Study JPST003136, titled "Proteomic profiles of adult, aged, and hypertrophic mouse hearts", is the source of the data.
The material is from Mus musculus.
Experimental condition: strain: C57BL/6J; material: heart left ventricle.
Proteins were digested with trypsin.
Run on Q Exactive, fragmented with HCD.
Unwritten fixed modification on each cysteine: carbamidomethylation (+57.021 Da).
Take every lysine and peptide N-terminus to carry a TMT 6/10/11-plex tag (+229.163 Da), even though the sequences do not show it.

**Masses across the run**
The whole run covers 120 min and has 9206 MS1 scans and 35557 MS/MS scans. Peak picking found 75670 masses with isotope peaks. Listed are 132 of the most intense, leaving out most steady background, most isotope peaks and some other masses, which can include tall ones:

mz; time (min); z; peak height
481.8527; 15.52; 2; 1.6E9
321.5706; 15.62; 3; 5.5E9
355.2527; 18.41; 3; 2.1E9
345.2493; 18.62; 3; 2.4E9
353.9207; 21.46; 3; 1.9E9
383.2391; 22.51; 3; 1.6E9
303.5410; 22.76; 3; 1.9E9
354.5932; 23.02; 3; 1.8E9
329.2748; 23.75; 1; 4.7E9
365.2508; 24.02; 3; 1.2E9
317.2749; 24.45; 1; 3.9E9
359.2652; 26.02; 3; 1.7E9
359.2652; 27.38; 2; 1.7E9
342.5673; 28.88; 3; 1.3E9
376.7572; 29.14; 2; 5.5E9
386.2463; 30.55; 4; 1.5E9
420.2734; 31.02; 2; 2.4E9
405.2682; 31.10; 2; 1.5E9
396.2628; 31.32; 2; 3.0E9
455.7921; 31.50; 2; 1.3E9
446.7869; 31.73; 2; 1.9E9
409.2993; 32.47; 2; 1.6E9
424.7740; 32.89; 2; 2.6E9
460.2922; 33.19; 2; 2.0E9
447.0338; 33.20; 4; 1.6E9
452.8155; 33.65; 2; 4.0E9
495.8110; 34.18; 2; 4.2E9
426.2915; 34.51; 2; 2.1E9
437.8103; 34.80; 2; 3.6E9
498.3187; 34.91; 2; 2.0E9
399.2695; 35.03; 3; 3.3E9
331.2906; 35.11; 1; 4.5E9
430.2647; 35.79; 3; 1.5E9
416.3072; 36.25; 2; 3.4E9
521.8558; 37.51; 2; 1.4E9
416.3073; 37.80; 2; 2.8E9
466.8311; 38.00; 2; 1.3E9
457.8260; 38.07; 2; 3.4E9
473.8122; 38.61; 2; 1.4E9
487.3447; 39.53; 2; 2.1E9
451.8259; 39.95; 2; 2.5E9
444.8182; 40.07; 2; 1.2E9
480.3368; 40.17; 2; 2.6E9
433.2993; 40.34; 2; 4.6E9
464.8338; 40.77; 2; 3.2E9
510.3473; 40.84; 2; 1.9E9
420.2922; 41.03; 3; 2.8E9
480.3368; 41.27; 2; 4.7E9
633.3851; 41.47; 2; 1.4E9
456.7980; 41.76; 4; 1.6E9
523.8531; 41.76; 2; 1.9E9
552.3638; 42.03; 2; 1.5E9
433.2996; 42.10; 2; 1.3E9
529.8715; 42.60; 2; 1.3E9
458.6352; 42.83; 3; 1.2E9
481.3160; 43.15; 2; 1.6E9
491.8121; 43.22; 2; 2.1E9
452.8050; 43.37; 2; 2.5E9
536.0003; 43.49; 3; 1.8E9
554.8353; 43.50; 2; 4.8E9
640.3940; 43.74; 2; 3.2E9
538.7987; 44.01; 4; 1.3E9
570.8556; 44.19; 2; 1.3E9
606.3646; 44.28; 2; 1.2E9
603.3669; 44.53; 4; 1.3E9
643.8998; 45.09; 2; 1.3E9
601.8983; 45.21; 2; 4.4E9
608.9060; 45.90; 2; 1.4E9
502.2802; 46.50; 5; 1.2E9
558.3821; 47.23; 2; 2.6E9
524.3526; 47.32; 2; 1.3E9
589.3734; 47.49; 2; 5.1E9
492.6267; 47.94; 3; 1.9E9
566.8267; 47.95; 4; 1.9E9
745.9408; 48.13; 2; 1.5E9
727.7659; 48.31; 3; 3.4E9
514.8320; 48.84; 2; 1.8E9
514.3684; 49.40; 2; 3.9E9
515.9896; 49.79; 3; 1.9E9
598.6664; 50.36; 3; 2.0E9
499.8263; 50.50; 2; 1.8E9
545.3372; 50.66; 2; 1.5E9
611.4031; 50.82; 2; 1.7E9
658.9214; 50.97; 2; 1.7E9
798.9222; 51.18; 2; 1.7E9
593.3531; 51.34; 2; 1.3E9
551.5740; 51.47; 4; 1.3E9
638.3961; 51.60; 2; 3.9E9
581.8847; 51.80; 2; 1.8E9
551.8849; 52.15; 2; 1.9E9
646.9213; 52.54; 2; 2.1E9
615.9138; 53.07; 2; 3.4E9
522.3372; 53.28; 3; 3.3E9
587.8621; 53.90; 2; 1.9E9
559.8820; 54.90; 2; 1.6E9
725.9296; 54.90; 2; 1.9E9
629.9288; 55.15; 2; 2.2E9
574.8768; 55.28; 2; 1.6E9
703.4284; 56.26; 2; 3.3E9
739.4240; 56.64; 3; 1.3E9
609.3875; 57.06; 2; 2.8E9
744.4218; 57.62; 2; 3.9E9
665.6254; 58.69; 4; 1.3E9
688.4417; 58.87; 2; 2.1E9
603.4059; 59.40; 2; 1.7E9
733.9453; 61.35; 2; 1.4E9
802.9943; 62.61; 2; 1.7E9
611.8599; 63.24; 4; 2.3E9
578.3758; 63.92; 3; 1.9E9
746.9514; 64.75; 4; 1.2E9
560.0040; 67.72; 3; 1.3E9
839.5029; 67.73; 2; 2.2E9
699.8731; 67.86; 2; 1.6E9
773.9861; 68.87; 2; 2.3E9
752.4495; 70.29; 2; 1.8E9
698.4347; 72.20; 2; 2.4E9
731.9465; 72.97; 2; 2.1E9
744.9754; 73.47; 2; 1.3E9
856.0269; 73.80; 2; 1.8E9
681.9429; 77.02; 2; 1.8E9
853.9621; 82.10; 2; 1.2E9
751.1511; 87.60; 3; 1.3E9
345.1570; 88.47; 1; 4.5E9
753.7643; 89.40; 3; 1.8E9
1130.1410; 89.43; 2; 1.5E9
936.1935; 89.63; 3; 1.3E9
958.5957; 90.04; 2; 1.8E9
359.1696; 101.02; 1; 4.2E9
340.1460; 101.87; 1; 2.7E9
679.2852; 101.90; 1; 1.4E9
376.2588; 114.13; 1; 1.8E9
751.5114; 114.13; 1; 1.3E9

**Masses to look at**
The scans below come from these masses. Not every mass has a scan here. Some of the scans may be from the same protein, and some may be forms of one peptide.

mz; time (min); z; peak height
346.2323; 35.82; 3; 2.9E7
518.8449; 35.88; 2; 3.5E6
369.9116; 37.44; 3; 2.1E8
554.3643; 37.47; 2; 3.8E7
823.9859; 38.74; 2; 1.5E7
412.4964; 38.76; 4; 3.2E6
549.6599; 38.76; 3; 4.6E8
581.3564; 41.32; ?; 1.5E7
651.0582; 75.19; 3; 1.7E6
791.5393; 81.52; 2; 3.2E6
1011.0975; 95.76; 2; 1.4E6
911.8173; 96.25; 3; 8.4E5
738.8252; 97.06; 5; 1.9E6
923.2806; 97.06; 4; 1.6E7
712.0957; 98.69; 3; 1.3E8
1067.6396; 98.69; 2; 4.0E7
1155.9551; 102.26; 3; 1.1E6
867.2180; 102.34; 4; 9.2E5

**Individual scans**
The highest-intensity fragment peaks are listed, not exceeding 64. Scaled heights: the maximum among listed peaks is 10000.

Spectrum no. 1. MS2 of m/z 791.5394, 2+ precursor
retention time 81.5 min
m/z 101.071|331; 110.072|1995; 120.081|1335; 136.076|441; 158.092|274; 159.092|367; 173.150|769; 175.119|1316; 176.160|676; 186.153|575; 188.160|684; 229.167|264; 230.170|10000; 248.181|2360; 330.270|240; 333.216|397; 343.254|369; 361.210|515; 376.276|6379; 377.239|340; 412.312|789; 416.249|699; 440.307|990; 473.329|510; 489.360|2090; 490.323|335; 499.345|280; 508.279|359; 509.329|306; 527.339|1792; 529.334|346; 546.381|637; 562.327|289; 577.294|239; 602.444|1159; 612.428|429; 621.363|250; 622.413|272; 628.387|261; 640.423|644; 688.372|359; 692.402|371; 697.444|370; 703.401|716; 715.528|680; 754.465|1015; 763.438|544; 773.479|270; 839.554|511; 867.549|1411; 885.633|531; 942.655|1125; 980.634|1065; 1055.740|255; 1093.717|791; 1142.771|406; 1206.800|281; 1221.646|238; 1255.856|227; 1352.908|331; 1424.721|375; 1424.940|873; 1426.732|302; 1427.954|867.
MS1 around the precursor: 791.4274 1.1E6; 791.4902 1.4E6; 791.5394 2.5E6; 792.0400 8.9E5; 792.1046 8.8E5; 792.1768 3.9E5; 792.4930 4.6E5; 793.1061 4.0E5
Labelled peaks:
  376.28 y1 +K
  489.36 y2 +L
  602.44 y3 +I
  715.53 y4 +I
  885.63 y6 +GI
  942.66 y7 +G
  1055.74 y8 +I
  1142.77 y9 +S
  1255.86 y10 +L
  440.31 b2 +PL
  527.34 b3 +S
  640.42 b4 +I
  697.44 b5 +G
  754.47 b6 +G
  867.55 b7 +I
  980.63 b8 +I
  1093.72 b9 +I
  1206.80 b10 +L
  509.33 b3-H2O
  622.41 b4-H2O
  412.31 a2
  499.35 a3
  612.43 a4
  839.55 a7
  230.17 whole tag
Call: PLSIGGIIILK
P(correct): 99%

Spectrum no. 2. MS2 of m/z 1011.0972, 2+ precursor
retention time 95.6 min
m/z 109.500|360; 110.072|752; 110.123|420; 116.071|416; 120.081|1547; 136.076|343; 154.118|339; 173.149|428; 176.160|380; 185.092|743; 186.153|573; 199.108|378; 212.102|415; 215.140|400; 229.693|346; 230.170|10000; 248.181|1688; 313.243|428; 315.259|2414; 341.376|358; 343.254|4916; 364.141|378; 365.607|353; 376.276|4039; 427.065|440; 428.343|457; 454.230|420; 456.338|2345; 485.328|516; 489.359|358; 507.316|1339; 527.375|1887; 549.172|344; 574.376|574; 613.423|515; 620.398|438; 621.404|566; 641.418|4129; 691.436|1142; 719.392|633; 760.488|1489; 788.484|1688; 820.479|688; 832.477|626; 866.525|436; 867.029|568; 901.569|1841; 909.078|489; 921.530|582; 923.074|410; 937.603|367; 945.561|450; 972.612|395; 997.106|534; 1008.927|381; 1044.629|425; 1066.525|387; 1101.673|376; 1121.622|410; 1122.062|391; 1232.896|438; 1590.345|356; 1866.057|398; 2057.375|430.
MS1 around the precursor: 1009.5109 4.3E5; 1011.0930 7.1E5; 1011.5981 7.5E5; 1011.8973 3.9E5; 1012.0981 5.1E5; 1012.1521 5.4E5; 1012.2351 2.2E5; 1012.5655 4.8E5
Labelled peaks:
  376.28 y1 +K
  507.32 y2 +M
  620.40 y3 +L
  691.44 y4 +A
  820.48 y5 +E
  921.53 y6 +T
  343.25 b1 +L
  456.34 b2 +L
  527.38 b3 +A
  641.42 b4 +N
  788.48 b5 +F
  901.57 b6 +L
  972.61 b7 +A
  315.26 a1
  428.34 a2
  613.42 a4
  760.49 a5
  120.08 Imm-F
  230.17 whole tag
Call: LLANFLAQTEALMK
P(correct): 99%

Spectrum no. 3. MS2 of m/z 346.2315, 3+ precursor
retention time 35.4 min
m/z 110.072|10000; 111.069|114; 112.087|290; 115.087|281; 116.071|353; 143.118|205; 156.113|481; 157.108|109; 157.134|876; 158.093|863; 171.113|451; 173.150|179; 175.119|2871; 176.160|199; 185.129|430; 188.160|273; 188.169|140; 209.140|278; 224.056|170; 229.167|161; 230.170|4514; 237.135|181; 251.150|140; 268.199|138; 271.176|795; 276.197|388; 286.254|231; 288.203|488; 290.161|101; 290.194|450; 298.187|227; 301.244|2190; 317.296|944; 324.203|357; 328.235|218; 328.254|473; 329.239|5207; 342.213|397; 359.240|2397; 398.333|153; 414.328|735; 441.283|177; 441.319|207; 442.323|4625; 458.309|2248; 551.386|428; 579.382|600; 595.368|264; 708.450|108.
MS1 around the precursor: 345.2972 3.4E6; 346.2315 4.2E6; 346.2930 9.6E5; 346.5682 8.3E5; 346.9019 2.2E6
Labelled peaks:
  175.12 y1 +R
  288.20 y2 +L
  359.24 y3 +A
  458.31 y4 +V
  595.37 y5 +H
  298.19 y5++
  708.45 y6 +L
  329.24 b1 +V
  442.32 b2 +L
  579.38 b3 +H
  290.19 b3++
  157.11 y1-H2O
  158.09 y1-NH3
  271.18 y2-NH3
  342.21 y3-NH3
  441.28 y4-NH3
  301.24 a1
  414.33 a2
  551.39 a3
  143.12 internal-VA-CO
  157.13 internal-AL-CO
  171.11 internal-VA
  185.13 internal-AL
  209.14 internal-HV-CO
  237.14 internal-HV
  251.15 internal-LH
  110.07 Imm-H
  112.09 Imm-R-NH3
  230.17 whole tag
Call: VLHVALR
P(correct): 99%

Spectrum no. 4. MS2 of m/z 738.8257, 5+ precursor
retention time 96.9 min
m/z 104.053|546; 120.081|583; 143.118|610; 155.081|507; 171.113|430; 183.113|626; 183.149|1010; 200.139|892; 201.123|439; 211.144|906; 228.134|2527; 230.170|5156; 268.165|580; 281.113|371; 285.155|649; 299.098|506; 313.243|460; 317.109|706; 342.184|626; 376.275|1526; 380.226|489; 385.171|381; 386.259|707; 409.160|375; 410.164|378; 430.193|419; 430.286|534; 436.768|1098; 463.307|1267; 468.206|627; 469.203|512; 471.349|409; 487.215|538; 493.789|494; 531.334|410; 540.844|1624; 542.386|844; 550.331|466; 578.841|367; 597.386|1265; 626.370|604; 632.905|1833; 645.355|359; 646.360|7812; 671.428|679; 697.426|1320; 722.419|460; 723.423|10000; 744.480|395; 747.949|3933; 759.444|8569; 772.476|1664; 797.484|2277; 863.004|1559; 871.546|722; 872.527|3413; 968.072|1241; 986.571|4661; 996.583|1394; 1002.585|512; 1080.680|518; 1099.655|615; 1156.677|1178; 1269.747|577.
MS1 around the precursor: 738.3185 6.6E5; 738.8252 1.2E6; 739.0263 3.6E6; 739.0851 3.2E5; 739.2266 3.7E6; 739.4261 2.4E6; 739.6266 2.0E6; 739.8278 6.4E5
Labelled peaks:
  376.28 y1 +K
  463.31 y2 +S
  626.37 y3 +Y
  723.42 y4 +P
  1080.68 y5 +K
  540.84 y5++
  597.39 y6++ +L
  632.91 y7++ +A
  697.43 y8++ +E
  747.95 y9++ +T
  797.48 y10++ +V
  863.00 y11++ +M
  968.07 y13++ +PL
  996.58 y14++ +G
  430.29 b2 +SI
  531.33 b3 +T
  646.36 b4 +D
  759.44 b5 +I
  872.53 b6 +I
  986.57 b7 +N
  1099.66 b8 +I
  1156.68 b9 +G
  143.12 internal-IG-CO
  155.08 internal-GP
  171.11 internal-IG
  183.11 internal-VT-H2O
  183.15 internal-PL-CO
  200.14 internal-IN-CO
  201.12 internal-VT
  211.14 internal-PL
  228.13 internal-IN
  268.17 internal-LGP
  285.16 internal-NIG
  317.11 internal-GGSD
  342.18 internal-PLM
  471.35 internal-LK
  542.39 internal-ALK
  671.43 internal-EALK
  104.05 Imm-M
  230.17 whole tag
Call: SITDIINIGIGGSDLGPLMVTEALKPYSK
P(correct): 99%

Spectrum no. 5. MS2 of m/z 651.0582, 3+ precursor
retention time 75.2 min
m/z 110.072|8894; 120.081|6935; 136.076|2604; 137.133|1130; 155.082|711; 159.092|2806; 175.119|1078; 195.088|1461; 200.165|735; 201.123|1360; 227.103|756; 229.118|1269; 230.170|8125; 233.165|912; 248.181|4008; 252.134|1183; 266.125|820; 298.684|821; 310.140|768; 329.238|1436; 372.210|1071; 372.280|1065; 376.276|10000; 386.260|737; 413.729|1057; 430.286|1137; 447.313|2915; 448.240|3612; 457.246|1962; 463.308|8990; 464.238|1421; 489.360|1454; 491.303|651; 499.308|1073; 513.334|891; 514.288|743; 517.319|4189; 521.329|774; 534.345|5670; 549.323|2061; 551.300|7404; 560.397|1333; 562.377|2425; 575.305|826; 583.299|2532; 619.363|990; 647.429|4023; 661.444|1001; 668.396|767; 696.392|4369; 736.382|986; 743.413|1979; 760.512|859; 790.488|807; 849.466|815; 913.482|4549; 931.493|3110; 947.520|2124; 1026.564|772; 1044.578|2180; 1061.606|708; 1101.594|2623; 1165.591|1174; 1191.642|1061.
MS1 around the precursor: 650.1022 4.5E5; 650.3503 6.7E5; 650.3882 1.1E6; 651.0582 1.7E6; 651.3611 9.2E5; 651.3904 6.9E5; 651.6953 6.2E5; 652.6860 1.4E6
Labelled peaks:
  376.28 y1 +K
  463.31 y2 +S
  534.35 y3 +A
  647.43 y4 +I
  760.51 y5 +I
  430.29 b2 +SL
  517.32 b3 +S
  743.41 b5 +PE
  931.49 b7 +TS
  1044.58 b8 +L
  1191.64 b9 +F
  499.31 b3-H2O
  913.48 b7-H2O
  1026.56 b8-H2O
  120.08 Imm-F
  230.17 whole tag
Call: SLSPETSLFIIASK
P(correct): 99%

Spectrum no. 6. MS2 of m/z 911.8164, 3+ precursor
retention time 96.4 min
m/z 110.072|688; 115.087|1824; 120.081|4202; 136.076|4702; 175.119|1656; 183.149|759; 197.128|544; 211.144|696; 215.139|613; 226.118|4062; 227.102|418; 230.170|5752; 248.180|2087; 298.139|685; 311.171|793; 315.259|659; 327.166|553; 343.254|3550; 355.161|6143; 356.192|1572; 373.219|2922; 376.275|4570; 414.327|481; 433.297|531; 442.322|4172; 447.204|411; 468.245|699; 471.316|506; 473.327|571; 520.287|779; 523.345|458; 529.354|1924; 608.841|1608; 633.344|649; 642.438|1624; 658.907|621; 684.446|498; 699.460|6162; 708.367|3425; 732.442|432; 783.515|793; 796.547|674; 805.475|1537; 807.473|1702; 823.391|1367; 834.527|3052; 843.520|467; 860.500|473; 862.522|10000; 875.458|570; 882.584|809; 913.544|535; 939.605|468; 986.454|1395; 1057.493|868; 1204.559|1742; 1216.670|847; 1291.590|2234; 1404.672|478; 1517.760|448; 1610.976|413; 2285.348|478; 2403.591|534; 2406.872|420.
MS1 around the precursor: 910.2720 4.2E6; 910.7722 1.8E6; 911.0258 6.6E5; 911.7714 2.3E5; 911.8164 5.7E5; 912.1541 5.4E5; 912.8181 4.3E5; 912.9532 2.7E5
Labelled peaks:
  175.12 y1 +R
  373.22 y3 +PT
  520.29 y4 +F
  311.17 y5++ +T
  708.37 y6 +S
  823.39 y7 +D
  986.45 y8 +Y
  1057.49 y9 +A
  1204.56 y10 +F
  1291.59 y11 +S
  1404.67 y12 +L
  1517.76 y13 +L
  343.25 b1 +L
  442.32 b2 +V
  529.35 b3 +S
  642.44 b4 +I
  699.46 b5 +G
  862.52 b6 +Y
  1216.67 b9 +PQE
  356.19 y3-NH3
  315.26 a1
  414.33 a2
  834.53 a6
  226.12 internal-PQ
  355.16 internal-PQE
  468.25 internal-PQEL
  120.08 Imm-F
  136.08 Imm-Y
  230.17 whole tag
Call: LVSIGYPQELLSFAYDSTFPTR
P(correct): 99%

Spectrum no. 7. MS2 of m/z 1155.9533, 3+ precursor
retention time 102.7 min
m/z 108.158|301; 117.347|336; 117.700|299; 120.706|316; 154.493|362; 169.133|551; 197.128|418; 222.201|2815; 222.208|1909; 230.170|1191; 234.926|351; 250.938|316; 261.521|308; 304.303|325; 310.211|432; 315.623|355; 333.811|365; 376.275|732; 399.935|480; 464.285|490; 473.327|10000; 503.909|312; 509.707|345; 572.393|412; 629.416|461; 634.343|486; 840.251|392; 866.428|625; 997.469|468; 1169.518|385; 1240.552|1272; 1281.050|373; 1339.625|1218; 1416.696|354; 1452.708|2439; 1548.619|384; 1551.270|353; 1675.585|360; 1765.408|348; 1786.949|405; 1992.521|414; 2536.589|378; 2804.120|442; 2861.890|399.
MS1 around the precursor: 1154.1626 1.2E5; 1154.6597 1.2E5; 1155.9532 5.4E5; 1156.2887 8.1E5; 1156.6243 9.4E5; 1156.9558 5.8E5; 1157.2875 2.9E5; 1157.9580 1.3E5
Labelled peaks:
  376.28 y1 +K
  473.33 y2 +P
  572.39 y3 +V
  629.42 y4 +G
  634.34 b4
  866.43 b6 +MT
  997.47 b7 +M
  1169.52 b9 +N[Deamidated]G
  1240.55 b10 +A
  1339.63 b11 +V
  1452.71 b12 +I
  169.13 internal-PV-CO
  197.13 internal-PV
  310.21 internal-VIP
  230.17 whole tag
Call: MSVSMTMN[Deamidated]GAVIPVLATFIVTGEEQGVPK
P(correct): 85%

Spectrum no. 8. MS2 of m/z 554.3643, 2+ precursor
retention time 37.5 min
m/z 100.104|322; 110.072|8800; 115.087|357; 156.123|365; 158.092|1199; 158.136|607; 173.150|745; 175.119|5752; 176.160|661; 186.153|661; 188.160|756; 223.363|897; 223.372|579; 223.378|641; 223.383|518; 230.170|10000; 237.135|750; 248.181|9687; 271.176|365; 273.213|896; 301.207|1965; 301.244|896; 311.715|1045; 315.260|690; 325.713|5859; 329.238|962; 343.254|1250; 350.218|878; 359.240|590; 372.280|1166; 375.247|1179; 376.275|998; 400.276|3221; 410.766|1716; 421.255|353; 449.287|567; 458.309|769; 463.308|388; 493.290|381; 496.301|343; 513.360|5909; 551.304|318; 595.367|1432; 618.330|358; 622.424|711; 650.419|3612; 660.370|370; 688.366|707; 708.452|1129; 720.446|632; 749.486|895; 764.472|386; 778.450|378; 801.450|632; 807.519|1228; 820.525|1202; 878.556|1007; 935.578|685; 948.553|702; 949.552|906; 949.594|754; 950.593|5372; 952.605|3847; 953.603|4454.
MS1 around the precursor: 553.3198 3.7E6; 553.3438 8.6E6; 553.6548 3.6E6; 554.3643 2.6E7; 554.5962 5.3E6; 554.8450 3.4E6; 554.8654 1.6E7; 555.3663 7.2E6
Compared with scan 3, this peptide measures about 71.04 Da heavier. Recurring here: scan 3's y1, y3, y4, y5 and y6. Shifted by that mass, divided by the ion's charge: that scan's b1 to 400.28 (b2 here), b2 to 513.36 (b3 here), b3 to 650.42 (b4 here), b3++ to 325.71 (b4++ here).
Labelled peaks:
  175.12 y1 +R
  359.24 y3 +AL
  458.31 y4 +V
  595.37 y5 +H
  708.45 y6 +L
  807.52 y7 +V
  301.21 b1 +A
  400.28 b2 +V
  513.36 b3 +L
  650.42 b4 +H
  325.71 b4++
  749.49 b5 +V
  375.25 b5++
  820.53 b6 +A
  410.77 b6++
  158.09 y1-NH3
  271.18 y2-NH3
  273.21 a1
  372.28 a2
  622.42 a4
  237.14 internal-HV
  350.22 internal-VLH
  421.26 internal-LHVA
  449.29 internal-VLHV
  110.07 Imm-H
  230.17 whole tag
Call: AVLHVALR
P(correct): 99%

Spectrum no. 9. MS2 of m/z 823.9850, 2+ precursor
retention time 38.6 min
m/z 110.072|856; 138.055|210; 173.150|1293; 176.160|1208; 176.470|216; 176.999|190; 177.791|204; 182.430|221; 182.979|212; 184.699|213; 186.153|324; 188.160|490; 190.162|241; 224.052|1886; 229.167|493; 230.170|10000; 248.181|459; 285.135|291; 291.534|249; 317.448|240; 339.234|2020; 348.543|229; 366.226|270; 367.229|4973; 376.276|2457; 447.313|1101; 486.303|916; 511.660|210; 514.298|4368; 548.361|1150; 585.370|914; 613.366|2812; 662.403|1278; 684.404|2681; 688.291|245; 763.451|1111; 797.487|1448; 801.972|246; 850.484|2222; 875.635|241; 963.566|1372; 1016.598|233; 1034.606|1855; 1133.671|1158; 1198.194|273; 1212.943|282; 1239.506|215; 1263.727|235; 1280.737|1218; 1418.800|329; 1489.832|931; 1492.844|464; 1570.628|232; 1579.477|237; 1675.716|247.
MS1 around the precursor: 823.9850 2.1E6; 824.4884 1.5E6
Labelled peaks:
  376.28 y1 +K
  447.31 y2 +A
  548.36 y3 +T
  662.40 y4 +N
  763.45 y5 +T
  850.48 y6 +S
  963.57 y7 +L
  1034.61 y8 +A
  1133.67 y9 +V
  1280.74 y10 +F
  367.23 b1 +H
  514.30 b2 +F
  613.37 b3 +V
  684.40 b4 +A
  797.49 b5 +L
  1016.60 y8-H2O
  339.23 a1
  486.30 a2
  585.37 a3
  110.07 Imm-H
  230.17 whole tag
Call: HFVALSTNTAK
P(correct): 99%

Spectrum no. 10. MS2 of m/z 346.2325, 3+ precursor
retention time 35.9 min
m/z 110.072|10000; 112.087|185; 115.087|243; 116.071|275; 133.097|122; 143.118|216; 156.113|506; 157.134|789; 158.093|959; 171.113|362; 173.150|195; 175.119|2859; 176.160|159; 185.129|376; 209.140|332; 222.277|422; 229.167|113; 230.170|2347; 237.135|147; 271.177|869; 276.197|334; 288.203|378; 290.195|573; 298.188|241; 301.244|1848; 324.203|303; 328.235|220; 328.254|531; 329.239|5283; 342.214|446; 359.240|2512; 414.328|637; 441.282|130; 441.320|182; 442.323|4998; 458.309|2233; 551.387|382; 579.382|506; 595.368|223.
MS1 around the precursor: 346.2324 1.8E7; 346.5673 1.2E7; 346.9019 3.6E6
The same precursor as scan 3. Recurring here: scan 3's b3, b3++, y1, y2, y3, y4, y5 and y5++.
Labelled peaks:
  175.12 y1 +R
  288.20 y2 +L
  359.24 y3 +A
  458.31 y4 +V
  595.37 y5 +H
  298.19 y5++
  329.24 b1 +V
  442.32 b2 +L
  579.38 b3 +H
  290.20 b3++
  158.09 y1-NH3
  271.18 y2-NH3
  342.21 y3-NH3
  441.28 y4-NH3
  301.24 a1
  414.33 a2
  551.39 a3
  143.12 internal-VA-CO
  157.13 internal-AL-CO
  171.11 internal-VA
  185.13 internal-AL
  209.14 internal-HV-CO
  237.14 internal-HV
  110.07 Imm-H
  112.09 Imm-R-NH3
  230.17 whole tag
Call: VLHVALR
P(correct): 99%

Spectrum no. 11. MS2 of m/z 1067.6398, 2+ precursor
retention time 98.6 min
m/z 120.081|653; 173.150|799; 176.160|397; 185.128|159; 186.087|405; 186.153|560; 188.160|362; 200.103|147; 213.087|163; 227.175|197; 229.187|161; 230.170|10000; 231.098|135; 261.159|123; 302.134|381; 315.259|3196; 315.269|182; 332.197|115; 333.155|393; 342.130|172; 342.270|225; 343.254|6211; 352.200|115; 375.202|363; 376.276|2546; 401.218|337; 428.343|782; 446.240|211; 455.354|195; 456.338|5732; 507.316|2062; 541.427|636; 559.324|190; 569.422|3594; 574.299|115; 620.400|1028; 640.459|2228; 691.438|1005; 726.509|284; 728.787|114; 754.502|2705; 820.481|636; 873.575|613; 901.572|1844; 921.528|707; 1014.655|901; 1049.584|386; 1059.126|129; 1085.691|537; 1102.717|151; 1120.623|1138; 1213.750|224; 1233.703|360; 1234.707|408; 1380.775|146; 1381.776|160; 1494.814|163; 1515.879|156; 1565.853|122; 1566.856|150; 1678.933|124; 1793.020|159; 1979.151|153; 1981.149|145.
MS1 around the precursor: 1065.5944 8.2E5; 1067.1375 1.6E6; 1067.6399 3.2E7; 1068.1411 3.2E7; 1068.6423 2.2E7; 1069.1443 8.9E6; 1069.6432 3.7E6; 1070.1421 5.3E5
Compared with scan 2, this peptide measures about 113.09 Da heavier. The peaks in common include that scan's b1, b2, y1, y2, y3, y4, y5 and y6. Shifted by that mass: scan 2's b3 to 640.46 (b4 here), b4 to 754.50 (b5 here), b5 to 901.57 (b6 here), b6 to 1014.66 (b7 here), b7 to 1085.69 (b8 here).
Labelled peaks:
  376.28 y1 +K
  507.32 y2 +M
  620.40 y3 +L
  691.44 y4 +A
  820.48 y5 +E
  921.53 y6 +T
  1049.58 y7 +Q
  1120.62 y8 +A
  1233.70 y9 +L
  1380.78 y10 +F
  1494.81 y11 +N
  1565.85 y12 +A
  1678.93 y13 +L
  343.25 b1 +I
  456.34 b2 +L
  569.42 b3 +L
  640.46 b4 +A
  754.50 b5 +N
  901.57 b6 +F
  1014.66 b7 +L
  1085.69 b8 +A
  1213.75 b9 +Q
  315.26 a1
  428.34 a2
  541.43 a3
  726.51 a5
  873.58 a6
  1059.13 precursor-NH3++
  185.13 internal-LA
  186.09 internal-AN
  200.10 internal-AQ
  213.09 internal-TE-H2O
  227.18 internal-LL
  231.10 internal-TE
  261.16 internal-FL
  302.13 internal-TEA
  332.20 internal-FLA
  333.16 internal-ANF
  375.20 internal-NFL
  446.24 internal-LANF
  120.08 Imm-F
  230.17 whole tag
  1234.71 y9 M+1
  1381.78 y10 M+1
  1566.86 y12 M+1
Call: ILLANFLAQTEALMK
P(correct): 99%

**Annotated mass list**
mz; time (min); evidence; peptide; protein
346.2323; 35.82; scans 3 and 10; VLHVALR; Gpi
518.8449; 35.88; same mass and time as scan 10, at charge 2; VLHVALR; Gpi
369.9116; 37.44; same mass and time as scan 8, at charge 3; AVLHVALR; Gpi
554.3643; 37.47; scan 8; AVLHVALR; Gpi
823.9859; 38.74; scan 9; HFVALSTNTAK; Gpi
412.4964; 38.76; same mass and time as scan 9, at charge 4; HFVALSTNTAK; Gpi
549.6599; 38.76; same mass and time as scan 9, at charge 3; HFVALSTNTAK; Gpi
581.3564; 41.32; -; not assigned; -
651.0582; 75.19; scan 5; SLSPETSLFIIASK; Gpi
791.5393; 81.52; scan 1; PLSIGGIIILK; Psmd1
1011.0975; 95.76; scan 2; LLANFLAQTEALMK; Gpi
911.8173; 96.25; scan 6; LVSIGYPQELLSFAYDSTFPTR; Nt5c2
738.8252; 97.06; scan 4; SITDIINIGIGGSDLGPLMVTEALKPYSK; Gpi
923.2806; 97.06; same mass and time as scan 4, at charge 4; SITDIINIGIGGSDLGPLMVTEALKPYSK; Gpi
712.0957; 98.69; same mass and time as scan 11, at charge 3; ILLANFLAQTEALMK; Gpi
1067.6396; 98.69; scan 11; ILLANFLAQTEALMK; Gpi
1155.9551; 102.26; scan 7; MSVSMTMN[Deamidated]GAVIPVLATFIVTGEEQGVPK; Mmut
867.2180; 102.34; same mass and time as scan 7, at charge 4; MSVSMTMN[Deamidated]GAVIPVLATFIVTGEEQGVPK; Mmut

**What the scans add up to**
- Scans 2, 3, 4, 5, 8, 9, 10 and 11: 7 peptides of Glucose-6-phosphate isomerase (Gpi, P06745). These scans cover residues 97-104, 148-176, 198-211, 242-252 and 424-438 of its 558 residues.